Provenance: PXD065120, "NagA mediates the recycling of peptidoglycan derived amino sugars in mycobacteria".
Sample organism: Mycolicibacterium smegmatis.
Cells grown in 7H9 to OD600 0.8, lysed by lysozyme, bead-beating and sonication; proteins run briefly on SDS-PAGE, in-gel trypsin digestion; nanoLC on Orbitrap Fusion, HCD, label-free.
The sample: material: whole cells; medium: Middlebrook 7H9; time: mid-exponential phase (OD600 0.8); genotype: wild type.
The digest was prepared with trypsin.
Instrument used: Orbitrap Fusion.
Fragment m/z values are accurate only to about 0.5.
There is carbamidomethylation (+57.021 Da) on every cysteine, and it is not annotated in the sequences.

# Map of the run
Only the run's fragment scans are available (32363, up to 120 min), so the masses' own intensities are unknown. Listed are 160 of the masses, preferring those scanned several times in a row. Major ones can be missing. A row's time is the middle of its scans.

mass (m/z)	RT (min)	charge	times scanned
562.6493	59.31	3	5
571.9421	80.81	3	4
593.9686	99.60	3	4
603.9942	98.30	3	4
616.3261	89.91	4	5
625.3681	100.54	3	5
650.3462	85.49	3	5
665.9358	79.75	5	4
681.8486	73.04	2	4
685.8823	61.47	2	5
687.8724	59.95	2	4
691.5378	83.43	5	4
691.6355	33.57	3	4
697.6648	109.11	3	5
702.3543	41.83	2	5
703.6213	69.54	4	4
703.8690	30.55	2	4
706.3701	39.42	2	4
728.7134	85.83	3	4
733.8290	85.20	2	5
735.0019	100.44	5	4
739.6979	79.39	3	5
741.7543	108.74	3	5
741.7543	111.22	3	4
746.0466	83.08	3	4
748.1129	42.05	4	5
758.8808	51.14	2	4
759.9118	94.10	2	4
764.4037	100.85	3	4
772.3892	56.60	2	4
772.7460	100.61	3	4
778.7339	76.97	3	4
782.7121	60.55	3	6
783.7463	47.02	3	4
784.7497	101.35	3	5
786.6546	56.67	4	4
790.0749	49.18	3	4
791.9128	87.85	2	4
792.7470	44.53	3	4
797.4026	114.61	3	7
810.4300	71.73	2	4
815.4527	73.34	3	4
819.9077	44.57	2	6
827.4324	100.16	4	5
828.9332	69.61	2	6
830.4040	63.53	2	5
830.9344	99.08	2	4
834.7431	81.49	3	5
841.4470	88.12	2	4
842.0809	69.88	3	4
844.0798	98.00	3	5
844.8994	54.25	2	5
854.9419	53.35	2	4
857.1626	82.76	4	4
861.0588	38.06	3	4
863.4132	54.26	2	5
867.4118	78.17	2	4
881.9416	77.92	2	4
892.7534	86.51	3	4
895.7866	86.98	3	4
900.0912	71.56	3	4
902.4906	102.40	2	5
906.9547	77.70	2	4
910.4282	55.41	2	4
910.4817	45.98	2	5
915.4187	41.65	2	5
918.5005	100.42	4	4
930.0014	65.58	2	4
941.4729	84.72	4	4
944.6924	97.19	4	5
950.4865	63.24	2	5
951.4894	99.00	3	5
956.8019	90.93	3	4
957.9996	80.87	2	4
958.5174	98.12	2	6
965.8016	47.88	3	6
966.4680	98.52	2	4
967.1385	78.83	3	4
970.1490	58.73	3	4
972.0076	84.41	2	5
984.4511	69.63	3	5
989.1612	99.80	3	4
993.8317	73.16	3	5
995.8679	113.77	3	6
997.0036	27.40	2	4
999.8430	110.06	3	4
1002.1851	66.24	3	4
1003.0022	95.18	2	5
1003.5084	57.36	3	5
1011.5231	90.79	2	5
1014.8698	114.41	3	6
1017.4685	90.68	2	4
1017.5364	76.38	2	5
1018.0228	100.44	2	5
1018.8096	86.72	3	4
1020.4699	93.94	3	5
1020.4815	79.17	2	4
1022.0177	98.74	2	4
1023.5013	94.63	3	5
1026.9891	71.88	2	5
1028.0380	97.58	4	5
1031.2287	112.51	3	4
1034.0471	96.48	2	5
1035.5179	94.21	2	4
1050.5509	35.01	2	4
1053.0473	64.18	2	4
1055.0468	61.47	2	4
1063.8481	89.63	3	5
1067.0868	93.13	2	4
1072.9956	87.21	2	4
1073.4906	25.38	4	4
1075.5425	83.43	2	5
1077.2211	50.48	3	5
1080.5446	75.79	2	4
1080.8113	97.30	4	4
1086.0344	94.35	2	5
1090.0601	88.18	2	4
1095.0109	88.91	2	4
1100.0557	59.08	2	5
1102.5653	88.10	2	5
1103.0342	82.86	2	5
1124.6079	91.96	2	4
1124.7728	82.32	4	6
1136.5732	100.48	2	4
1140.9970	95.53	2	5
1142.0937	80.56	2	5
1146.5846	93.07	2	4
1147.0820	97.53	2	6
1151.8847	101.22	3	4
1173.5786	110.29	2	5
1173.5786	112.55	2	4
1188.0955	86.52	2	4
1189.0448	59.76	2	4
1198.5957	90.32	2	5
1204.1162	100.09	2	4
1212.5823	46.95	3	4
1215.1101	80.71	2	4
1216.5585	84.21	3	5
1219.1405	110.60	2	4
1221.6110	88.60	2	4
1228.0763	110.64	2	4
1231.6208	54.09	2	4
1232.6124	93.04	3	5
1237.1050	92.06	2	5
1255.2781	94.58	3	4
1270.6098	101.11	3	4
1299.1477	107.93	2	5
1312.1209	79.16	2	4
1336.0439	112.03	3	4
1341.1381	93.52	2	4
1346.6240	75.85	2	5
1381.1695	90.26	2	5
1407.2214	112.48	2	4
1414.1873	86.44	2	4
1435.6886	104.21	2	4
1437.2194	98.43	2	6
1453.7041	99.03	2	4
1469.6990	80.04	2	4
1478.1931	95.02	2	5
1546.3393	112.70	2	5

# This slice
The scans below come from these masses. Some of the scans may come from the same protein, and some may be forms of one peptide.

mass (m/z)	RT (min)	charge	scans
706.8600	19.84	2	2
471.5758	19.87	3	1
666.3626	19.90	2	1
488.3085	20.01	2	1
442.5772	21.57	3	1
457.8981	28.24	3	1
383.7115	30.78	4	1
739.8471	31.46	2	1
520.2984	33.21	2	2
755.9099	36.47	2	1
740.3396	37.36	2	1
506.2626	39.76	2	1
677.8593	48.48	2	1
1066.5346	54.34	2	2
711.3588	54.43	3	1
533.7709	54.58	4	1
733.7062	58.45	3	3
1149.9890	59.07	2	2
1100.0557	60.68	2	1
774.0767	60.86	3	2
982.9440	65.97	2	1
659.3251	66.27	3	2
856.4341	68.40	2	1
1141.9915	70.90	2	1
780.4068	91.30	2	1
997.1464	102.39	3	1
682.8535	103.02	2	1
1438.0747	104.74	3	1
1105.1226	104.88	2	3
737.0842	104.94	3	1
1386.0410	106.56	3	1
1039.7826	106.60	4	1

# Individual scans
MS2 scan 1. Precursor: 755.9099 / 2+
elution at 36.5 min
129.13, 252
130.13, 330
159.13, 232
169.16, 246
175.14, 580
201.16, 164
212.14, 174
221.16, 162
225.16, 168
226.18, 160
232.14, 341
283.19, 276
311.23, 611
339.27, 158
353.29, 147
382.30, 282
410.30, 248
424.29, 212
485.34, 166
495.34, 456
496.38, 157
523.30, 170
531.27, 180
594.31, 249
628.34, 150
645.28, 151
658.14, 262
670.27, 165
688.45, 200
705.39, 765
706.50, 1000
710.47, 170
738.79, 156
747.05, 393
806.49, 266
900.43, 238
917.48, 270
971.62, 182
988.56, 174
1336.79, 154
Assignments: 175.14 -> y1 +R, 485.34 -> y4 +PGR, 705.39 -> y6 +YG, 917.48 -> y8 +PD, 988.56 -> y9 +A, 658.14 -> y13^2, 706.50 -> y14^2 +P, 311.23 -> b4, 410.30 -> b5 +V, 523.30 -> b6 +I, 594.31 -> b7 +A, 806.49 -> b9 +PD, 1336.79 -> b14, 688.45 -> y6-17, 900.43 -> y8-17, 169.16 -> a2, 283.19 -> a4, 382.30 -> a5, 747.05 -> precursor-18^2
Possible peptides:
1) VPGGVIAPDYGPGRR (confident, 99%)
Source protein: asparaginase (ansA, I7FDG6)

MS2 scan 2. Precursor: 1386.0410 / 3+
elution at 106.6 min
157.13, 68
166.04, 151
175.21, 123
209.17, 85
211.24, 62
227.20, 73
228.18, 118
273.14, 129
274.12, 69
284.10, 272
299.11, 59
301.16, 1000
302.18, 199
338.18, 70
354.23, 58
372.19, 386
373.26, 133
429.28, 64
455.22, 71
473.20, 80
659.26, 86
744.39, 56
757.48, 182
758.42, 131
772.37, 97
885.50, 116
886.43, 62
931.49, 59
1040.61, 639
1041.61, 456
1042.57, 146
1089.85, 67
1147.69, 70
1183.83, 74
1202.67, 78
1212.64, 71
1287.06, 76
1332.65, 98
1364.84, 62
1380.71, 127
Assignments: 175.21 -> y1 +R, 209.17 -> y3^2 +LE, 757.48 -> y7, 1040.61 -> y10 +PSV, 1212.64 -> y12 +GD, 301.16 -> b2 +YH, 372.19 -> b3 +A, 473.20 -> b4 +T, 659.26 -> b6 +GE, 772.37 -> b7 +L, 885.50 -> b8 +L, 1089.85 -> b19^2, 1380.71 -> b25^2, 157.13 -> y1-18, 284.10 -> b2-17, 354.23 -> b3-18, 455.22 -> b4-18, 228.18 -> b4-18^2, 273.14 -> a2, 744.39 -> a7, 373.26 -> b3 isotope, 886.43 -> b8 isotope, 1041.61 -> y10 isotope
Possible peptides:
1) YHATGELLSDETIEELRGYDAILLGAIGDPSVPSGVLER (fairly confident, 90%)
Source protein: 3-isopropylmalate dehydrogenase (leuB, I7G821)

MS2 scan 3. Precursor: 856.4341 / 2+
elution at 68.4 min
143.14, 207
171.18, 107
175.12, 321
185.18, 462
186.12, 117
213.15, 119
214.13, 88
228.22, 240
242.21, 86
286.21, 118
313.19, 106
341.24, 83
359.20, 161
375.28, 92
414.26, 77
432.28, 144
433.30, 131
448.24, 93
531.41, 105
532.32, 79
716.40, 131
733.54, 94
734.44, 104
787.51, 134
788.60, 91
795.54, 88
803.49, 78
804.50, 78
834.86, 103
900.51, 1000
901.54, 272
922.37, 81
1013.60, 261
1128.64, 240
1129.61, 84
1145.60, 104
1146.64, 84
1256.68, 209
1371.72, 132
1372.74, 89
Assignments: 175.12 -> y1 +R, 375.28 -> y3 +IS, 803.49 -> y7, 900.51 -> y8 +P, 1013.60 -> y9 +L, 1128.64 -> y10 +D, 1256.68 -> y12 +GA, 1371.72 -> y13 +D, 171.18 -> b2 +GL, 228.22 -> b3 +G, 341.24 -> b4 +L, 143.14 -> a2, 313.19 -> a4, 901.54 -> y8 isotope, 1129.61 -> y10 isotope, 1372.74 -> y13 isotope
Possible peptides:
1) GLGLDGADLPAQNDISR (confident, 99%)
Source protein: Alpha-methylacyl-CoA racemase (MSMEI_5050, I7GEX0)

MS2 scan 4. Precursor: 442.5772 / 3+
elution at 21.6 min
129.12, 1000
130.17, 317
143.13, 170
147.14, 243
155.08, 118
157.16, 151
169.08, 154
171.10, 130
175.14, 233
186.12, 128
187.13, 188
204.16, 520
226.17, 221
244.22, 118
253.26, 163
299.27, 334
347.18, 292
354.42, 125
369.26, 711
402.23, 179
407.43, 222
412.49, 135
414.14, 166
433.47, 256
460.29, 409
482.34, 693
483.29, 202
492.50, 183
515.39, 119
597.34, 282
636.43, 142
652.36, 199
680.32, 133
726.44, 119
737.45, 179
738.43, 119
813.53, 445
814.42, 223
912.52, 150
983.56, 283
Assignments: 175.14 -> y1 +R, 347.18 -> y3 +AT, 460.29 -> y4 +L, 597.34 -> y5 +H, 299.27 -> y5^2, 726.44 -> y6 +E, 813.53 -> y7 +S, 407.43 -> y7^2, 912.52 -> y8 +V, 983.56 -> y9 +A, 492.50 -> y9^2, 414.14 -> b4, 157.16 -> y1-18, 187.13 -> a2, 814.42 -> y7 isotope
Possible peptides:
1) VDKAVSEHLATR (confident, 99%)
Source protein: 3-isopropylmalate dehydrogenase (leuB, I7G821)

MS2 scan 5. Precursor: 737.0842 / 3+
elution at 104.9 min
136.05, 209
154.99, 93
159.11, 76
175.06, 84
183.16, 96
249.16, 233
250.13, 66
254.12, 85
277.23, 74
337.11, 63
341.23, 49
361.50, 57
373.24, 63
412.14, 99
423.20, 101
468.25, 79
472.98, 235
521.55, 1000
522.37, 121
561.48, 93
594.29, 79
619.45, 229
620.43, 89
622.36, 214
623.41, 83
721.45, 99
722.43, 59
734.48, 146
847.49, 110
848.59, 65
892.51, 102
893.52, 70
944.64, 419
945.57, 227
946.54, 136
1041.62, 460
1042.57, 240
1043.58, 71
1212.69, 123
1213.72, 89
Assignments: 175.06 -> y1 +R, 373.24 -> y3 +VV, 619.45 -> y5 +FV, 734.48 -> y6 +D, 847.49 -> y7 +I, 944.64 -> y8 +P, 472.98 -> y8^2, 1041.62 -> y9 +P, 521.55 -> y9^2, 1212.69 -> y11 +GN, 277.23 -> b2 +LY, 249.16 -> a2, 136.05 -> Imm-Y, 620.43 -> y5 isotope, 848.59 -> y7 isotope, 945.57 -> y8 isotope, 1042.57 -> y9 isotope, 1213.72 -> y11 isotope
Possible peptides:
1) LYPGVTGPLVGNPPIDFVVVR (fairly confident, 90%)
Source protein: 3-isopropylmalate dehydrogenase (leuB, I7G821)

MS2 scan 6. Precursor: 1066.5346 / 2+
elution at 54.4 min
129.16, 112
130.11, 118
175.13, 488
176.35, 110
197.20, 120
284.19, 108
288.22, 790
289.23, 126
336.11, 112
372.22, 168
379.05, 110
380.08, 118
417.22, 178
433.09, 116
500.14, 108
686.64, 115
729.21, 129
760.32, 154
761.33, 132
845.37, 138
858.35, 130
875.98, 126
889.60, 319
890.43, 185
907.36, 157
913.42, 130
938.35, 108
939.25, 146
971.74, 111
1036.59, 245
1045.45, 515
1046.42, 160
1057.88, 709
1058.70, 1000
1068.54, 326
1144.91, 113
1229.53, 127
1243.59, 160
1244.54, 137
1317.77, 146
Assignments: 175.13 -> y1 +R, 288.22 -> y2 +L, 417.22 -> y3 +E, 760.32 -> y6 +TIE, 889.60 -> y7 +E, 1317.77 -> y11, 1243.59 -> b11, 129.16 -> a1, 1057.88 -> precursor-18^2, 890.43 -> y7 isotope, 1244.54 -> b11 isotope
Possible peptides:
1) RYHATGELLSDETIEELR (fairly confident, 90%)
Source protein: 3-isopropylmalate dehydrogenase (leuB, I7G821)

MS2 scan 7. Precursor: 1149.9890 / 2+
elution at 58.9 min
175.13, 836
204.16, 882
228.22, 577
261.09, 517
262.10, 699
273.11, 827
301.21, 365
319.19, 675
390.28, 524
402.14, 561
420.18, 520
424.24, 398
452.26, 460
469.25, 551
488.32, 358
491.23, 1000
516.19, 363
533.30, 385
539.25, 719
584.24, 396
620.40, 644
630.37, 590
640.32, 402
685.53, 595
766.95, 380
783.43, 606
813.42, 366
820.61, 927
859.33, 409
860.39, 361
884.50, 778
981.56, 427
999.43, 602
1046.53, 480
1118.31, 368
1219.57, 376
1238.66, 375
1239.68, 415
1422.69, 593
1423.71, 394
Assignments: 204.16 -> y2 +GK, 319.19 -> y3 +D, 390.28 -> y4 +A, 491.23 -> y5 +T, 620.40 -> y6 +E, 783.43 -> y7 +Y, 884.50 -> y8 +T, 999.43 -> y9 +D, 1422.69 -> y12 +PYY, 273.11 -> b3 +GTN, 420.18 -> b4 +M[Oxidation], 533.30 -> b5 +L, 402.14 -> b4-18, 630.37 -> b6-18, 859.33 -> b9-18, 1423.71 -> y12 isotope
Possible peptides:
1) GTNM[Oxidation]LDTGAPYYDTYETADGK (confident, 99%)
Source protein: Alpha-methylacyl-CoA racemase (MSMEI_5050, I7GEX0)

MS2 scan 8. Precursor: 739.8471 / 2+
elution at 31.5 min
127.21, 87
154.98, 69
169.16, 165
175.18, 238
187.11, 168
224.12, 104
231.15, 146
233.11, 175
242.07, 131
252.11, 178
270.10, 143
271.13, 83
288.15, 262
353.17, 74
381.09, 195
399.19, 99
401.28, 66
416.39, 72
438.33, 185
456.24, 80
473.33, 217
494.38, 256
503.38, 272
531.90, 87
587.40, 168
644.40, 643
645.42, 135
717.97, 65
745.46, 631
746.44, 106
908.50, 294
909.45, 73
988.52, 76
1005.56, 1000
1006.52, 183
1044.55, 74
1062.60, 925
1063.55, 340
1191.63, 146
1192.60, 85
Assignments: 175.18 -> y1 +R, 416.39 -> y4 +GAL, 473.33 -> y5 +G, 587.40 -> y6 +N, 644.40 -> y7 +G, 745.46 -> y8 +T, 908.50 -> y9 +Y, 1005.56 -> y10 +P, 503.38 -> y10^2, 1062.60 -> y11 +G, 531.90 -> y11^2, 1191.63 -> y12 +E, 187.11 -> b2 +EG, 288.15 -> b3 +T, 494.38 -> y10-18^2, 1044.55 -> y11-18, 169.16 -> b2-18, 270.10 -> b3-18, 399.19 -> b4-18, 456.24 -> b5-18, 645.42 -> y7 isotope, 746.44 -> y8 isotope, 909.45 -> y9 isotope, 1192.60 -> y12 isotope
Possible peptides:
1) EGTEGPYTGNGGALR (confident, 99%)
Source protein: 3-isopropylmalate dehydrogenase (leuB, I7G821)

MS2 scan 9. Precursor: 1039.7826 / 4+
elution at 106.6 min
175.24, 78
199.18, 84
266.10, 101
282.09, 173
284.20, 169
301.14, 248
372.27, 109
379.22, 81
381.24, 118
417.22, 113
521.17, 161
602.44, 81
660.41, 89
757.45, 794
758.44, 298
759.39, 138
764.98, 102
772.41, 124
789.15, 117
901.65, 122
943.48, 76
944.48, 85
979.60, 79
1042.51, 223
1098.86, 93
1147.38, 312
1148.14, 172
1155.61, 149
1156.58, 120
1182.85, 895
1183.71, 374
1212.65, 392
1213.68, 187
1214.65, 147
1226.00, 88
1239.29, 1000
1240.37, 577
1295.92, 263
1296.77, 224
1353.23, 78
Same neutral mass as scan 2, in a different charge state and at about the same time. Recurring here: that scan's b2, b3, b7, y1, y7 and y12.
Assignments: 175.24 -> y1 +R, 417.22 -> y3 +LE, 660.41 -> y6 +SGV, 757.45 -> y7 +P, 379.22 -> y7^2, 943.48 -> y9 +SV, 1155.61 -> y11 +DP, 1212.65 -> y12 +G, 301.14 -> b2 +YH, 372.27 -> b3 +A, 266.10 -> b5^2 +TG, 772.41 -> b7 +EL, 901.65 -> b16^2, 979.60 -> b17^2 +R, 1147.38 -> b20^2 +GYD, 1182.85 -> b21^2 +A, 1239.29 -> b22^2 +I, 1295.92 -> b23^2 +L, 944.48 -> a9 or b26^3, 758.44 -> y7 isotope, 1156.58 -> y11 isotope, 1213.68 -> y12 isotope
Possible peptides:
1) YHATGELLSDETIEELRGYDAILLGAIGDPSVPSGVLER (confident, 99%)
Source protein: 3-isopropylmalate dehydrogenase (leuB, I7G821)

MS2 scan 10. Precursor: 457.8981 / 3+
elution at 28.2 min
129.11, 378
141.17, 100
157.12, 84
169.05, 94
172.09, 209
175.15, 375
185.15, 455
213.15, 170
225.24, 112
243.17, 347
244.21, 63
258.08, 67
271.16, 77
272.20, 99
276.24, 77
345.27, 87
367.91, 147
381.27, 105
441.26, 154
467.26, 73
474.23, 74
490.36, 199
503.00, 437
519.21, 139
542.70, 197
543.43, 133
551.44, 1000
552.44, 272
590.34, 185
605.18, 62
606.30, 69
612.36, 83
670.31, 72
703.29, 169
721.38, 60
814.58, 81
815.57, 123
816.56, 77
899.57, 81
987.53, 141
Assignments: 175.15 -> y1 +R, 490.36 -> y4 +AML, 605.18 -> y5 +D, 381.27 -> y6^2 +R, 467.26 -> y8^2 +GD, 503.00 -> y9^2 +A, 551.44 -> y10^2 +P, 172.09 -> b3 +GGG, 157.12 -> y1-18, 987.53 -> y9-17, 590.34 -> b13-18^2, 243.17 -> a4
Possible peptides:
1) GGGVPAGDRDAMLR (confident, 99%)
Source protein: Alpha-methylacyl-CoA racemase (MSMEI_5050, I7GEX0)

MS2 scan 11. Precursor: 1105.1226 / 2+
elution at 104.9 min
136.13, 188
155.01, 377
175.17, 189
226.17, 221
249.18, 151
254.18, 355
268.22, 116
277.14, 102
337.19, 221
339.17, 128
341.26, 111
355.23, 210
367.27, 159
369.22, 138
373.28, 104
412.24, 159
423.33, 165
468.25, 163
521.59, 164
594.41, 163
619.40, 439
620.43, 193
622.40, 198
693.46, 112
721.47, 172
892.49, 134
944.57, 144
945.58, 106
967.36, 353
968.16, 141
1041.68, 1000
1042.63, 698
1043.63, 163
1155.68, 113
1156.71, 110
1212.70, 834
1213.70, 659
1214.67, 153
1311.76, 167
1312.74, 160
The same neutral mass as scan 5, at another charge and at about the same time. Shared peaks include that scan's b2, y1, y3, y5, y8, y9 and y11.
Assignments: 175.17 -> y1 +R, 373.28 -> y3 +VV, 619.40 -> y5 +FV, 944.57 -> y8 +PID, 1041.68 -> y9 +P, 1155.68 -> y10 +N, 1212.70 -> y11 +G, 1311.76 -> y12 +V, 967.36 -> y19^2, 277.14 -> b2 +LY, 355.23 -> y3-18, 249.18 -> a2, 136.13 -> Imm-Y, 620.43 -> y5 isotope, 945.58 -> y8 isotope, 1042.63 -> y9 isotope, 1213.70 -> y11 isotope, 1312.74 -> y12 isotope
Possible peptides:
1) LYPGVTGPLVGNPPIDFVVVR (fairly confident, 90%)
Source protein: 3-isopropylmalate dehydrogenase (leuB, I7G821)

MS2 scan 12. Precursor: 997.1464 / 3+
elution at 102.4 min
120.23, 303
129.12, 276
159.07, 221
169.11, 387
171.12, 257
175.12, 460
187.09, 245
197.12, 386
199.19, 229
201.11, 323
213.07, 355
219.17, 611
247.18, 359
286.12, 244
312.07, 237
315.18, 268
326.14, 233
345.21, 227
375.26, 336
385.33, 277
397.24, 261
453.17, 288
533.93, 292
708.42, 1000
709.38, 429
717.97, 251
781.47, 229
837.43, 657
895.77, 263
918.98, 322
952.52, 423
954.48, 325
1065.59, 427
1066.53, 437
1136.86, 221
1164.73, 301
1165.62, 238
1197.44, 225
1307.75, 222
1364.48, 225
Assignments: 175.12 -> y1 +R, 375.26 -> y3 +AE, 708.42 -> y6 +PHV, 837.43 -> y7 +E, 952.52 -> y8 +D, 1065.59 -> y9 +L, 1164.73 -> y10 +V, 954.48 -> y17^2, 781.47 -> y21^3, 1307.75 -> y24^2 +GTD, 247.18 -> b2 +VF, 286.12 -> y2-18, 219.17 -> a2, 120.23 -> Imm-F, 709.38 -> y6 isotope, 1165.62 -> y10 isotope
Possible peptides:
1) VFEGTDACTTPVLSFAEVLDEPHVAER (fairly confident, 90%)
Source protein: Alpha-methylacyl-CoA racemase (MSMEI_5050, I7GEX0)

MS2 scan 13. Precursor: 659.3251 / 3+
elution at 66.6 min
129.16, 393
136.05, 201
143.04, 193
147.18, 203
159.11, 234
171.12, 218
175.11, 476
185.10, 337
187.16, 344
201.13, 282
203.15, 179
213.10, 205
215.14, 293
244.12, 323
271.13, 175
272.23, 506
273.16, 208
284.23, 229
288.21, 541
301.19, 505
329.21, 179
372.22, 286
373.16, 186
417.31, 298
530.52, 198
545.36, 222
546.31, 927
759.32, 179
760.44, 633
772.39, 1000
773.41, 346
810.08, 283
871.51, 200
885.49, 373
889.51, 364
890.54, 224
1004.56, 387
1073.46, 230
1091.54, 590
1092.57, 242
Compared with scan 6, this peptide measures about 156.10 Da lighter. Shared peaks include that scan's y1, y2, y3, y6 and y7.
Assignments: 175.11 -> y1 +R, 288.21 -> y2 +L, 417.31 -> y3 +E, 546.31 -> y4 +E, 760.44 -> y6 +TI, 889.51 -> y7 +E, 1004.56 -> y8 +D, 1091.54 -> y9 +S, 301.19 -> b2 +YH, 372.22 -> b3 +A, 772.39 -> b7, 885.49 -> b8 +L, 271.13 -> y2-17, 871.51 -> y7-18, 136.05 -> Imm-Y, 773.41 -> b7 isotope, 890.54 -> y7 isotope, 1092.57 -> y9 isotope
Possible peptides:
1) YHATGELLSDETIEELR (confident, 99%)
Source protein: 3-isopropylmalate dehydrogenase (leuB, I7G821)

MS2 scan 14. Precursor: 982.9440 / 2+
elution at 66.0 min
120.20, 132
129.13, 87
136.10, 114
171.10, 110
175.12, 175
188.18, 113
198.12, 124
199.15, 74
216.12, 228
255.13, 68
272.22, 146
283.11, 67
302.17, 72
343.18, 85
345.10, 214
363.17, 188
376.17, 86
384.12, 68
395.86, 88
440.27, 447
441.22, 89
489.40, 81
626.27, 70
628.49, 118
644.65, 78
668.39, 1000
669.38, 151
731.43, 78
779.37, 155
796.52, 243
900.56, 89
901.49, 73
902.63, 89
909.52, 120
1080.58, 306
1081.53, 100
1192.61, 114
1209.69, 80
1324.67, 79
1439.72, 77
Assignments: 175.12 -> y1 +R, 272.22 -> y2 +P, 343.18 -> y3 +A, 440.27 -> y4 +P, 668.39 -> y6 +PM, 796.52 -> y7 +Q, 909.52 -> y8 +L, 1080.58 -> y10 +GN, 1209.69 -> y11 +E, 1324.67 -> y12 +D, 1439.72 -> y13 +D, 216.12 -> b2 +NT, 363.17 -> b3 +F, 255.13 -> y2-17, 779.37 -> y7-17, 1192.61 -> y11-17, 198.12 -> b2-18, 345.10 -> b3-18, 188.18 -> a2, 120.20 -> Imm-F, 136.10 -> Imm-Y, 441.22 -> y4 isotope, 669.38 -> y6 isotope, 1081.53 -> y10 isotope
Possible peptides:
1) NTFYDDEGNLQPMPAPR (confident, 99%)
Source protein: Alpha-methylacyl-CoA racemase (MSMEI_5050, I7GEX0)

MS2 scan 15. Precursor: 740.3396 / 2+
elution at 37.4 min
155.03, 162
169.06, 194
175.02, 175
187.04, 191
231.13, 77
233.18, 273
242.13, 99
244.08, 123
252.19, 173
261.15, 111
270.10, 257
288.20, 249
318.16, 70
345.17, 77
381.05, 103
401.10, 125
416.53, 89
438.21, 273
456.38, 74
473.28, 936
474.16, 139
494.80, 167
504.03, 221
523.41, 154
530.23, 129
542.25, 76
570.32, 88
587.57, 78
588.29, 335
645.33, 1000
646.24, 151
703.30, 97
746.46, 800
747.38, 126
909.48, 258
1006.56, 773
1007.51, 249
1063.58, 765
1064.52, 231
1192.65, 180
Relative to scan 8, this peptide measures about 0.99 Da heavier. The peaks in common include scan 8's b2, y1, y4 and y5.
Assignments: 175.02 -> y1 +R, 416.53 -> y4 +GAL, 473.28 -> y5 +G, 588.29 -> y6 +N[Deamidated], 645.33 -> y7 +G, 746.46 -> y8 +T, 909.48 -> y9 +Y, 1006.56 -> y10 +P, 504.03 -> y10^2, 1063.58 -> y11 +G, 187.04 -> b2 +EG, 570.32 -> y6-18, 494.80 -> y10-18^2, 523.41 -> y11-18^2, 169.06 -> b2-18, 270.10 -> b3-18 or y2-18, 288.20 -> b3 or y2, 1192.65 -> y12 or b13, 646.24 -> y7 isotope, 747.38 -> y8 isotope
Possible peptides:
1) EGTEGPYTGN[Deamidated]GGALR (confident, 98%)
Source protein: 3-isopropylmalate dehydrogenase (leuB, I7G821)

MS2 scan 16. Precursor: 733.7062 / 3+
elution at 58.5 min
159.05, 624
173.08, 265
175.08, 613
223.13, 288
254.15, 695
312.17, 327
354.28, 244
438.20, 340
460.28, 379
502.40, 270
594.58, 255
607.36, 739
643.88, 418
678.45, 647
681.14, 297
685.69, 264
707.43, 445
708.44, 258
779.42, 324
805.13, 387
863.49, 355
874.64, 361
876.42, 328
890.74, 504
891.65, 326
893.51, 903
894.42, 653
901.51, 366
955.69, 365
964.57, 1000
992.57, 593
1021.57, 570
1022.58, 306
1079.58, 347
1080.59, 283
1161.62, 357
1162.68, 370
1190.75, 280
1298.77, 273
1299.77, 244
Assignments: 175.08 -> y1 +R, 460.28 -> y4 +GVE, 607.36 -> y5 +F, 678.45 -> y6 +A, 779.42 -> y7 +T, 893.51 -> y8 +N, 992.57 -> y9 +V, 1079.58 -> y10 +S, 1021.57 -> b10, 502.40 -> b10-18^2, 894.42 -> y8 isotope, 1022.58 -> b10 isotope, 1080.59 -> y10 isotope
Possible peptides:
1) VGTPHEVATEVSVNTAFGVER (fairly confident, 90%)
Source protein: 3-isopropylmalate dehydrogenase (leuB, I7G821)

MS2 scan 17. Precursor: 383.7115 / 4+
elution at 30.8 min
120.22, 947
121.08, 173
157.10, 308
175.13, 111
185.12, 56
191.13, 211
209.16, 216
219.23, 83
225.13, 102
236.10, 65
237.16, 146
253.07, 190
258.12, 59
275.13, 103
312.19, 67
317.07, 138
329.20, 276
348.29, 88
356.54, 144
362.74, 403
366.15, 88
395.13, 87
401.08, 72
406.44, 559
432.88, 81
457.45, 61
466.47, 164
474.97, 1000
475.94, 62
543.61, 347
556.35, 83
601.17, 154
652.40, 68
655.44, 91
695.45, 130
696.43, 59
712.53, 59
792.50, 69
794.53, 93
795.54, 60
Assignments: 175.13 -> y1 +R, 329.20 -> y3 +PG, 712.53 -> y6 +NLR, 356.54 -> y6^2, 406.44 -> y7^2 +V, 474.97 -> y8^2 +H, 317.07 -> y8^3, 543.61 -> y9^2 +H, 362.74 -> y9^3, 601.17 -> y10^2 +D, 401.08 -> y10^3, 219.23 -> b2 +FA, 157.10 -> y1-18, 191.13 -> a2, 556.35 -> a5, 120.22 -> Imm-F
Possible peptides:
1) FALDHHVNLRPGR (confident, 99%)
Source protein: 3-isopropylmalate dehydrogenase (leuB, I7G821)

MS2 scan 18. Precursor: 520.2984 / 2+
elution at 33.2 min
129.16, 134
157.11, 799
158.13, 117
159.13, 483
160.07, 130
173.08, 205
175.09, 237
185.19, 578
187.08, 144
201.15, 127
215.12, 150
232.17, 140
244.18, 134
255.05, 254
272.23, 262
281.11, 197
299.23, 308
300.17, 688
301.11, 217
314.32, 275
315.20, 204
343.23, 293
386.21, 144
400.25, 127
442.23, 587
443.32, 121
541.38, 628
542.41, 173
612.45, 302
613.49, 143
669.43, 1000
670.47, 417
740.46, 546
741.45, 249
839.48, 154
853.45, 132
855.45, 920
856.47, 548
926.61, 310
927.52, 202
Assignments: 175.09 -> y1 +R, 343.23 -> y3 +AP, 442.23 -> y4 +V, 541.38 -> y5 +V, 612.45 -> y6 +A, 669.43 -> y7 +G, 740.46 -> y8 +A, 855.45 -> y9 +D, 926.61 -> y10 +A, 185.19 -> b2 +LA, 300.17 -> b3 +D, 157.11 -> a2, 400.25 -> a5, 272.23 -> y2 or a3, 443.32 -> y4 isotope, 542.41 -> y5 isotope, 613.49 -> y6 isotope, 670.47 -> y7 isotope, 741.45 -> y8 isotope, 856.47 -> y9 isotope, 927.52 -> y10 isotope
Possible peptides:
1) LADAGAVVAPR (confident, 99%)
Source protein: asparaginase (ansA, I7FDG6)

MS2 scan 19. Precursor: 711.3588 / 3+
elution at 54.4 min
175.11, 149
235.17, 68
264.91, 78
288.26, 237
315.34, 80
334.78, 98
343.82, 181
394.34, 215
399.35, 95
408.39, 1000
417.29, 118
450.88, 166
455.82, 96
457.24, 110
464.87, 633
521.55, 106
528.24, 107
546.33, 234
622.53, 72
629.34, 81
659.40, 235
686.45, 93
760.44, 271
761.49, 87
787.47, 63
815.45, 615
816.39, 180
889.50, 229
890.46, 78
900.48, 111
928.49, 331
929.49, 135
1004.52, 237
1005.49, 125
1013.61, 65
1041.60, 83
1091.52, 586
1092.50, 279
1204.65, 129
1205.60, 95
The same neutral mass as scan 6, in a different charge state and at about the same time. The peaks in common include that scan's y1, y2, y3, y6 and y7.
Assignments: 175.11 -> y1 +R, 288.26 -> y2 +L, 417.29 -> y3 +E, 546.33 -> y4 +E, 659.40 -> y5 +I, 760.44 -> y6 +T, 889.50 -> y7 +E, 1004.52 -> y8 +D, 1091.52 -> y9 +S, 1204.65 -> y10 +L, 457.24 -> b3 +RYH, 528.24 -> b4 +A, 629.34 -> b5 +T, 315.34 -> b5^2, 686.45 -> b6 +G, 343.82 -> b6^2, 815.45 -> b7 +E, 408.39 -> b7^2, 928.49 -> b8 +L, 464.87 -> b8^2, 1041.60 -> b9 +L, 521.55 -> b9^2, 622.53 -> b11^2 +SD, 787.47 -> a7, 900.48 -> a8, 1013.61 -> a9, 399.35 -> y3-18 or b7-18^2, 761.49 -> y6 isotope, 816.39 -> b7 isotope, 890.46 -> y7 isotope, 929.49 -> b8 isotope, 1005.49 -> y8 isotope, 1092.50 -> y9 isotope, 1205.60 -> y10 isotope
Possible peptides:
1) RYHATGELLSDETIEELR (confident, 99%)
Source protein: 3-isopropylmalate dehydrogenase (leuB, I7G821)

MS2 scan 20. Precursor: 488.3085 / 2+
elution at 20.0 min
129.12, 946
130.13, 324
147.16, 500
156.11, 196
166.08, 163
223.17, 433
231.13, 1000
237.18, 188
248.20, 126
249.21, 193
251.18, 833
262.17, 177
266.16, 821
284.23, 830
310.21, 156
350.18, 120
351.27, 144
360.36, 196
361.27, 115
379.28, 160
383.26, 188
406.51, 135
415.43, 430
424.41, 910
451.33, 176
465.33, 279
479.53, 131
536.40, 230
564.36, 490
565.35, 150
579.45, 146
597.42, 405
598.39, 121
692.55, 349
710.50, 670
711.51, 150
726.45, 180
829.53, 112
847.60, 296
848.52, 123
Assignments: 147.16 -> y1 +K, 284.23 -> y2 +H, 383.26 -> y3 +V, 597.42 -> y5 +TL, 710.50 -> y6 +L, 847.60 -> y7 +H, 424.41 -> y7^2, 266.16 -> b2 +KH, 379.28 -> b3 +L, 692.55 -> b6 +TLV, 829.53 -> b7 +H, 129.12 -> y1-18, 579.45 -> y5-18, 248.20 -> b2-18, 249.21 -> b2-17, 351.27 -> a3, 415.43 -> b7^2 or y7-18^2, 479.53 -> precursor-18^2, 598.39 -> y5 isotope, 711.51 -> y6 isotope, 848.52 -> y7 isotope
Possible peptides:
1) KHLTLVHK (confident, 99%)
Source protein: 3-isopropylmalate dehydrogenase (leuB, I7G821)

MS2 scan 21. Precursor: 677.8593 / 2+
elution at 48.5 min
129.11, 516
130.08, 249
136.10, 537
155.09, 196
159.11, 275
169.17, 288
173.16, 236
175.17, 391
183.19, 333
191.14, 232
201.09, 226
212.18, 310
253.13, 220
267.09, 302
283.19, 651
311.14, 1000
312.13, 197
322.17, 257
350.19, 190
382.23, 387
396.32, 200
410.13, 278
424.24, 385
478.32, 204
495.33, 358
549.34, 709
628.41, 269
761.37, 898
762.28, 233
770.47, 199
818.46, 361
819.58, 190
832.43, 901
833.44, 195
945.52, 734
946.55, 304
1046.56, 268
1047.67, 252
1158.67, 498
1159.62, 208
Compared with scan 1, this peptide measures about 156.10 Da lighter. Recurring here: scan 1's b4, b5 and y1. Shifted by that mass, divided by the ion's charge: that scan's y6 to 549.34 (y5 here), y8 to 761.37 (y7 here), y9 to 832.43 (y8 here), y14^2 to 628.41 (y13^2 here).
Assignments: 175.17 -> y1 +R, 549.34 -> y5, 761.37 -> y7 +PD, 832.43 -> y8 +A, 945.52 -> y9 +I, 1158.67 -> y12 +GGV, 628.41 -> y13^2 +P, 311.14 -> b4, 410.13 -> b5 +V, 169.17 -> a2, 283.19 -> a4, 382.23 -> a5, 495.33 -> a6, 136.10 -> Imm-Y, 762.28 -> y7 isotope, 833.44 -> y8 isotope, 946.55 -> y9 isotope, 1159.62 -> y12 isotope
Possible peptides:
1) VPGGVIAPDYGPGR (confident, 99%)
Source protein: asparaginase (ansA, I7FDG6)

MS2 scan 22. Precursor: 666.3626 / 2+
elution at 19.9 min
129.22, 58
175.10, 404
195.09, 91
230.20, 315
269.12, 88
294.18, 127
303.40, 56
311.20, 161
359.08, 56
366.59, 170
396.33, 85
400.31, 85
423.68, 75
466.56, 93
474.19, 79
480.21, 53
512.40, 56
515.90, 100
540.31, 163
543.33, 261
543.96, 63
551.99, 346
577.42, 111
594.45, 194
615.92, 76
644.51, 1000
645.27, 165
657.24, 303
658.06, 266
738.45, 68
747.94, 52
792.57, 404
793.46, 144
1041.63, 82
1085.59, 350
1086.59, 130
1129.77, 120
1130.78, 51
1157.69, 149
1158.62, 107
Assignments: 175.10 -> y1 +R, 303.40 -> y2 +Q, 400.31 -> y3 +P, 594.45 -> y5 +PP, 792.57 -> y7 +PT, 551.99 -> y10^2 +PGR, 615.92 -> y11^2 +Q, 230.20 -> b2 +TQ, 540.31 -> b5 +PGR, 738.45 -> b7 +PT, 1157.69 -> b11, 480.21 -> y4-17, 577.42 -> y5-17, 512.40 -> a5, 657.24 -> precursor-18^2, 793.46 -> y7 isotope, 1158.62 -> b11 isotope
Possible peptides:
1) TQPGRPTPPPQR (confident, 99%)
Source protein: Alpha-methylacyl-CoA racemase (MSMEI_5050, I7GEX0)

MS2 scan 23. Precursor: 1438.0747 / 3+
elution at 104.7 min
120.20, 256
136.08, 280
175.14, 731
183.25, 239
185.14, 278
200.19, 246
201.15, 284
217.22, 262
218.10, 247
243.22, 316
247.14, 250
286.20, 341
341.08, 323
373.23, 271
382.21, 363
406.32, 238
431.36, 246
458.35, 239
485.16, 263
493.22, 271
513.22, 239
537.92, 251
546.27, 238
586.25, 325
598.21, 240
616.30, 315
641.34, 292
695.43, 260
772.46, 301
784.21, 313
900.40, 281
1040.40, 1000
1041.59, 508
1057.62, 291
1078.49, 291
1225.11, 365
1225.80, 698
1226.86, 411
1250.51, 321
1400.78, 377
Compared with scan 9, the neutral mass is about 156.10 Da heavier. Recurring here: that scan's y1. Shifted by that mass, divided by the ion's charge: that scan's b17^2 to 1057.62 (b18^2 here), b20^2 to 1225.11 (b21^2 here).
Assignments: 175.14 -> y1 +R, 1040.40 -> y10, 784.21 -> y16^2, 1057.62 -> b18^2, 1225.11 -> b21^2 +GYD, 900.40 -> a8, 136.08 -> Imm-Y
Possible peptides:
1) RYHATGELLSDETIEELRGYDAILLGAIGDPSVPSGVLER (tentative, 60%)
2) other (tentative, 40%)
Source protein: 3-isopropylmalate dehydrogenase (leuB, I7G821), if the peptide is right

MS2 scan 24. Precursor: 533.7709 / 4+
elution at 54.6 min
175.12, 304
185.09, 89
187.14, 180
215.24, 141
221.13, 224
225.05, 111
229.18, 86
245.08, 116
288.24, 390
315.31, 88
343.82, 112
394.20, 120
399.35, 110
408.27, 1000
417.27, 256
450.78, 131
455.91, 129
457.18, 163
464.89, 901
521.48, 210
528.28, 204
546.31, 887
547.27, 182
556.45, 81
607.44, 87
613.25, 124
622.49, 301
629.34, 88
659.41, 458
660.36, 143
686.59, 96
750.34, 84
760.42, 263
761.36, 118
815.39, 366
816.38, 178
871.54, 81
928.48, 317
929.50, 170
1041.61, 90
Same neutral mass as scan 19, in a different charge state and at about the same time. Shared peaks include scan 19's b9^2, b11^2, y1, y2, y3, y4, y5 and y6.
Assignments: 175.12 -> y1 +R, 288.24 -> y2 +L, 417.27 -> y3 +E, 546.31 -> y4 +E, 659.41 -> y5 +I, 760.42 -> y6 +T, 457.18 -> b3 +RYH, 229.18 -> b3^2, 528.28 -> b4 +A, 629.34 -> b5 +T, 315.31 -> b5^2, 343.82 -> b6^2 +G, 815.39 -> b7 +E, 408.27 -> b7^2, 928.48 -> b8 +L, 464.89 -> b8^2, 1041.61 -> b9 +L, 521.48 -> b9^2, 622.49 -> b11^2 +SD, 871.54 -> y7-18, 399.35 -> y3-18 or b7-18^2, 547.27 -> y4 isotope, 660.36 -> y5 isotope, 761.36 -> y6 isotope, 816.38 -> b7 isotope, 929.50 -> b8 isotope
Possible peptides:
1) RYHATGELLSDETIEELR (confident, 99%)
Source protein: 3-isopropylmalate dehydrogenase (leuB, I7G821)

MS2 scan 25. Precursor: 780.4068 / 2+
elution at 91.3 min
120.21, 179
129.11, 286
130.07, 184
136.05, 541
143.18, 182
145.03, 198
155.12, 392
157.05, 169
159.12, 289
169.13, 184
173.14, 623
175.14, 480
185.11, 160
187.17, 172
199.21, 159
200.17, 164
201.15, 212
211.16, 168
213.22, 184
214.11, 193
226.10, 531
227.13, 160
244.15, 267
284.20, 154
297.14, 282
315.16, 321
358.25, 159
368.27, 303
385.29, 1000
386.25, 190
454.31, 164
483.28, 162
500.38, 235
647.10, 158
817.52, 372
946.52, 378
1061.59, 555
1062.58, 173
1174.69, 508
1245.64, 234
Assignments: 175.14 -> y1 +R, 385.29 -> y3 +PL, 500.38 -> y4 +D, 817.52 -> y7 +GLF, 946.52 -> y8 +E, 1061.59 -> y9 +D, 1174.69 -> y10 +L, 1245.64 -> y11 +A, 173.14 -> b2 +AT, 244.15 -> b3 +A, 315.16 -> b4 +A, 386.25 -> b5 +A, 157.05 -> y1-18, 483.28 -> y4-17, 155.12 -> b2-18, 226.10 -> b3-18, 297.14 -> b4-18, 368.27 -> b5-18, 145.03 -> a2, 358.25 -> a5, 120.21 -> Imm-F, 1062.58 -> y9 isotope
Possible peptides:
1) ATAAALDEGLFDPLR (confident, 99%)
Source protein: TobH protein (MSMEG_1835, A0QTG7)

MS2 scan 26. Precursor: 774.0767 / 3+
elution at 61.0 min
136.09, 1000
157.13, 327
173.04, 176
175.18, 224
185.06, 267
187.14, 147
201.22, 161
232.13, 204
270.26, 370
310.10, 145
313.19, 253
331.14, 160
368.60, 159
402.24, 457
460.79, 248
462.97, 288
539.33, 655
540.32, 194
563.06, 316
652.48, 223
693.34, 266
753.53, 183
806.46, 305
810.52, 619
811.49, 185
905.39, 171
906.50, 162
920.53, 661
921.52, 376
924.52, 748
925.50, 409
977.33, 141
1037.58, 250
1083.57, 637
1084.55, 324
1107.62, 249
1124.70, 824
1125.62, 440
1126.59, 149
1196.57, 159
Assignments: 175.18 -> y1 +R, 232.13 -> y2 +G, 331.14 -> y3 +V, 402.24 -> y4 +A, 539.33 -> y5 +H, 270.26 -> y5^2, 652.48 -> y6 +L, 753.53 -> y7 +T, 810.52 -> y8 +G, 924.52 -> y9 +N, 462.97 -> y9^2, 1037.58 -> y10 +L, 1124.70 -> y11 +S, 563.06 -> y11^2, 185.06 -> b2 +AL, 313.19 -> b3 +Q, 693.34 -> b7, 806.46 -> b8 +I, 920.53 -> b9 +N, 460.79 -> b9^2, 1083.57 -> b10 +Y, 1196.57 -> b11 +I, 1107.62 -> y11-17, 157.13 -> a2 or y1-18, 136.09 -> Imm-Y, 540.32 -> y5 isotope, 811.49 -> y8 isotope, 921.52 -> b9 isotope, 925.50 -> y9 isotope, 1084.55 -> b10 isotope, 1125.62 -> y11 isotope
Possible peptides:
1) ALQAGHDINYISLNGTLHAVGR (confident, 99%)
Source protein: Alpha-methylacyl-CoA racemase (MSMEI_5050, I7GEX0)

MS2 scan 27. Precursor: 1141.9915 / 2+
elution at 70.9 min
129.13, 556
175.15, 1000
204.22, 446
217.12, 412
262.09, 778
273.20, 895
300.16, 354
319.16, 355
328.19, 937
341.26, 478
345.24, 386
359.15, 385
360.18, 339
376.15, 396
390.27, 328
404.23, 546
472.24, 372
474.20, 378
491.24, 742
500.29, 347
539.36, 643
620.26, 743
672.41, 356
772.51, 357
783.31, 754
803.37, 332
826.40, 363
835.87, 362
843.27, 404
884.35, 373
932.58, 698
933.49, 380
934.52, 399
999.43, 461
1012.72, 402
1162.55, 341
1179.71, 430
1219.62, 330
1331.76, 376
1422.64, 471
Compared with scan 7, this peptide measures about 15.99 Da lighter. The peaks in common include that scan's y3, y4, y5, y6, y7, y8, y9 and y12. Moved by the same mass: scan 7's b4 to 404.23.
Assignments: 204.22 -> y2 +GK, 319.16 -> y3 +D, 390.27 -> y4 +A, 491.24 -> y5 +T, 620.26 -> y6 +E, 783.31 -> y7 +Y, 884.35 -> y8 +T, 999.43 -> y9 +D, 1162.55 -> y10 +Y, 1422.64 -> y12 +PY, 826.40 -> y15^2 +TGA, 273.20 -> b3 +GTN, 404.23 -> b4 +M, 129.13 -> y1-18, 376.15 -> a4
Possible peptides:
1) GTNMLDTGAPYYDTYETADGK (confident, 99%)
Source protein: Alpha-methylacyl-CoA racemase (MSMEI_5050, I7GEX0)

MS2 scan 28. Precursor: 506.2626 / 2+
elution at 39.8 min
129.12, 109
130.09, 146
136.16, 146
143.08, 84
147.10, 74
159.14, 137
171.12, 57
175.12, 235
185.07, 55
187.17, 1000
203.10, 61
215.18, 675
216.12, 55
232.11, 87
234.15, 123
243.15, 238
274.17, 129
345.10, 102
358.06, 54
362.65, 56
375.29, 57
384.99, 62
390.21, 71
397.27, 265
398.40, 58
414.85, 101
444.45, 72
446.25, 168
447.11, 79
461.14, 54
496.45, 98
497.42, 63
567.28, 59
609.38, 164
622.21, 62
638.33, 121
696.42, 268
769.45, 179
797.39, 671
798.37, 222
Assignments: 147.10 -> y1 +K, 234.15 -> y2 +S, 397.27 -> y3 +Y, 567.28 -> y5 +AV, 638.33 -> y6 +A, 769.45 -> y7 +M, 243.15 -> b2 +LE, 129.12 -> y1-18, 130.09 -> y1-17, 215.18 -> a2, 136.16 -> Imm-Y, 398.40 -> y3 isotope
Possible peptides:
1) LEMAAVYSK (confident, 99%)
Source protein: TobH protein (MSMEG_1835, A0QTG7)

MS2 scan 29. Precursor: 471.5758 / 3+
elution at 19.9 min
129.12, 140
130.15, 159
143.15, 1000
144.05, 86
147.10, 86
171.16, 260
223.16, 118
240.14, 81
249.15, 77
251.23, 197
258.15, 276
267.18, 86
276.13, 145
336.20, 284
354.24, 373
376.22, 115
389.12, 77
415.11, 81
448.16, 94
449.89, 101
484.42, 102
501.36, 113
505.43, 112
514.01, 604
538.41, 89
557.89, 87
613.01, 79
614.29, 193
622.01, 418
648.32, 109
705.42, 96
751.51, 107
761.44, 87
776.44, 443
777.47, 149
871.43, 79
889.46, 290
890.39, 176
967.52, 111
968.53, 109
Assignments: 147.10 -> y1 +K, 276.13 -> y2 +E, 448.16 -> y4 +GD, 705.42 -> y6 +TR, 776.44 -> y7 +A, 389.12 -> y7^2, 889.46 -> y8 +L, 514.01 -> y9^2 +H, 622.01 -> y11^2 +SE, 415.11 -> y11^3, 171.16 -> b2 +AV, 258.15 -> b3 +S, 354.24 -> b7^2, 129.12 -> y1-18, 871.43 -> y8-18, 613.01 -> y11-18^2, 240.14 -> b3-18, 143.15 -> a2, 777.47 -> y7 isotope, 890.39 -> y8 isotope
Possible peptides:
1) AVSEHLATRGDEK (confident, 99%)
Source protein: 3-isopropylmalate dehydrogenase (leuB, I7G821)

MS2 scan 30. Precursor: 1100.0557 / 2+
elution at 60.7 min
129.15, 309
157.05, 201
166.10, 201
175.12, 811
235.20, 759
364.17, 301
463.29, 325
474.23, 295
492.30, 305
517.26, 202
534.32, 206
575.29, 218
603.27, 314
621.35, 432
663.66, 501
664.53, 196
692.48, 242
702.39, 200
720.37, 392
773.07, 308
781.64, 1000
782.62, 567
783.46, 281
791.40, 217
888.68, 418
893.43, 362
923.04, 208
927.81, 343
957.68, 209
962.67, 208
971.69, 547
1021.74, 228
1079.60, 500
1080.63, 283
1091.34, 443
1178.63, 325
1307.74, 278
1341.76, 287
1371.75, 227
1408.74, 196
Same neutral mass as scan 16, at another charge, but 2 min later. The peaks in common include that scan's y1, y8 and y10.
Assignments: 175.12 -> y1 +R, 893.43 -> y8, 1079.60 -> y10 +SV, 1178.63 -> y11 +V, 1307.74 -> y12 +E, 1408.74 -> y13 +T, 923.04 -> y17^2, 971.69 -> y18^2 +P, 157.05 -> b2 +VG, 492.30 -> b5 +TPH, 621.35 -> b6 +E, 720.37 -> b7 +V, 791.40 -> b8 +A, 962.67 -> y18-18^2, 474.23 -> b5-18, 603.27 -> b6-18, 702.39 -> b7-18, 129.15 -> a2, 692.48 -> a7, 1091.34 -> precursor-18^2, 1080.63 -> y10 isotope
Possible peptides:
1) VGTPHEVATEVSVNTAFGVER (confident, 99%)
Source protein: 3-isopropylmalate dehydrogenase (leuB, I7G821)

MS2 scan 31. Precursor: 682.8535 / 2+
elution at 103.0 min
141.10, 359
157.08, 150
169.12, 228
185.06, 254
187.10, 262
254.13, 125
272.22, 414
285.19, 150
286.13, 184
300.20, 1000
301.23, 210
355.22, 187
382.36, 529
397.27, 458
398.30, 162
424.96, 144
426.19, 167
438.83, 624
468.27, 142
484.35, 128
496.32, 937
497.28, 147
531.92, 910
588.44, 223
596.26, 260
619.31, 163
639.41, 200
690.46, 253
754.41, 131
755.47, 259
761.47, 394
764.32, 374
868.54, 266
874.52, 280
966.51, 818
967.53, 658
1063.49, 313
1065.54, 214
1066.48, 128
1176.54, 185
Assignments: 639.41 -> y5, 754.41 -> y6 +D, 966.51 -> y8 +PD, 1065.54 -> y9 +V, 300.20 -> b2 +LW, 496.32 -> b4 +VP, 157.08 -> y1-18, 426.19 -> y7-18^2, 272.22 -> a2, 468.27 -> a4, 497.28 -> b4 isotope, 1066.48 -> y9 isotope
Possible peptides:
1) LWVPDDFAFVR (confident, 99%)
Source protein: TobH protein (MSMEG_1835, A0QTG7)

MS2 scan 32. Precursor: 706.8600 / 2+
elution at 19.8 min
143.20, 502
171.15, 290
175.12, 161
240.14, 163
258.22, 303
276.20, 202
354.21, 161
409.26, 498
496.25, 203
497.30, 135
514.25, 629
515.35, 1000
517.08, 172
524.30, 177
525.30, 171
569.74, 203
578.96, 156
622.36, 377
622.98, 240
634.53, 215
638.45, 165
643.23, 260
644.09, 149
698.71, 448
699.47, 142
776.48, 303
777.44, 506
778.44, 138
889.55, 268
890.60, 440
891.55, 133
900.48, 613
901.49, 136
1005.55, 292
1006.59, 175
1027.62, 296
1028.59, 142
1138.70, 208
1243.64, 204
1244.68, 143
Same neutral mass as scan 29, at another charge and at about the same time. Recurring here: scan 29's b2, b3, y2, y7, y8 and y9^2.
Assignments: 276.20 -> y2 +EK, 776.48 -> y7, 889.55 -> y8 +L, 514.25 -> y9^2 +H, 171.15 -> b2 +AV, 258.22 -> b3 +S, 524.30 -> b5 +EH, 1138.70 -> y10-17, 240.14 -> b3-18, 1005.55 -> b10-17, 143.20 -> a2, 496.25 -> a5, 1006.59 -> b10-17 isotope
Possible peptides:
1) AVSEHLATRGDEK (confident, 99%)
Source protein: 3-isopropylmalate dehydrogenase (leuB, I7G821)

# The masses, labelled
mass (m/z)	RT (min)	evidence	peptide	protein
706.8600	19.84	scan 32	AVSEHLATRGDEK	leuB
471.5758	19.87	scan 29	AVSEHLATRGDEK	leuB
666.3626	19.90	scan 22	TQPGRPTPPPQR	Alpha-methylacyl-CoA racemase (I7GEX0)
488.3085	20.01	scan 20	KHLTLVHK	leuB
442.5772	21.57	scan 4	VDKAVSEHLATR	leuB
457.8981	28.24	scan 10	GGGVPAGDRDAMLR	Alpha-methylacyl-CoA racemase (I7GEX0)
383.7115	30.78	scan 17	FALDHHVNLRPGR	leuB
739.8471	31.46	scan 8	EGTEGPYTGNGGALR	leuB
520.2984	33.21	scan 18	LADAGAVVAPR	ansA
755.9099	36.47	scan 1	VPGGVIAPDYGPGRR	ansA
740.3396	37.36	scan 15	EGTEGPYTGN[Deamidated]GGALR	leuB
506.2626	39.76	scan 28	LEMAAVYSK	TobH protein (A0QTG7)
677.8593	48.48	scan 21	VPGGVIAPDYGPGR	ansA
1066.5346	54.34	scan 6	RYHATGELLSDETIEELR	leuB
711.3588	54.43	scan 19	RYHATGELLSDETIEELR	leuB
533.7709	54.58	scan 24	RYHATGELLSDETIEELR	leuB
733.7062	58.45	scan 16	VGTPHEVATEVSVNTAFGVER	leuB
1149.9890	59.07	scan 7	GTNM[Oxidation]LDTGAPYYDTYETADGK	Alpha-methylacyl-CoA racemase (I7GEX0)
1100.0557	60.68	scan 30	VGTPHEVATEVSVNTAFGVER	leuB
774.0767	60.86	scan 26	ALQAGHDINYISLNGTLHAVGR	Alpha-methylacyl-CoA racemase (I7GEX0)
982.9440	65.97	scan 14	NTFYDDEGNLQPMPAPR	Alpha-methylacyl-CoA racemase (I7GEX0)
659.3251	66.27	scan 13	YHATGELLSDETIEELR	leuB
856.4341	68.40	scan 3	GLGLDGADLPAQNDISR	Alpha-methylacyl-CoA racemase (I7GEX0)
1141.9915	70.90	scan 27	GTNMLDTGAPYYDTYETADGK	Alpha-methylacyl-CoA racemase (I7GEX0)
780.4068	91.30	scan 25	ATAAALDEGLFDPLR	TobH protein (A0QTG7)
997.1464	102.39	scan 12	VFEGTDACTTPVLSFAEVLDEPHVAER	Alpha-methylacyl-CoA racemase (I7GEX0)
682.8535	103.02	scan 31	LWVPDDFAFVR	TobH protein (A0QTG7)
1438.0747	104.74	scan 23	RYHATGELLSDETIEELRGYDAILLGAIGDPSVPSGVLER (uncertain)	leuB, if the peptide is right
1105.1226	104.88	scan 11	LYPGVTGPLVGNPPIDFVVVR	leuB
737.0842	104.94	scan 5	LYPGVTGPLVGNPPIDFVVVR	leuB
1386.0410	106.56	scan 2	YHATGELLSDETIEELRGYDAILLGAIGDPSVPSGVLER	leuB
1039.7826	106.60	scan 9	YHATGELLSDETIEELRGYDAILLGAIGDPSVPSGVLER	leuB

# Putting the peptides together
- Scans 1, 18 and 21: 3 peptides of asparaginase (ansA, I7FDG6). These scans cover residues 267-292 of its 320 residues.
- Scans 2, 4, 5, 6, 8, 9, 11, 13, 15, 16, 17, 19, 20, 24, 29, 30 and 32: 10 peptides of 3-isopropylmalate dehydrogenase (leuB, I7G821). These scans cover residues 45-84, 92-161, 175-182 and 311-326 of its 340 residues. Scan 23 may belong here too.
- Scans 3, 7, 10, 12, 14, 22, 26 and 27: 7 peptides of Alpha-methylacyl-CoA racemase (MSMEI_5050, I7GEX0). These scans cover residues 42-55, 124-145, 216-236, 254-270, 293-336 and 340-351 of its 363 residues.
- Scans 25, 28 and 31: 3 peptides of TobH protein (MSMEG_1835, A0QTG7). These scans cover residues 37-51, 154-164 and 348-356 of its 360 residues.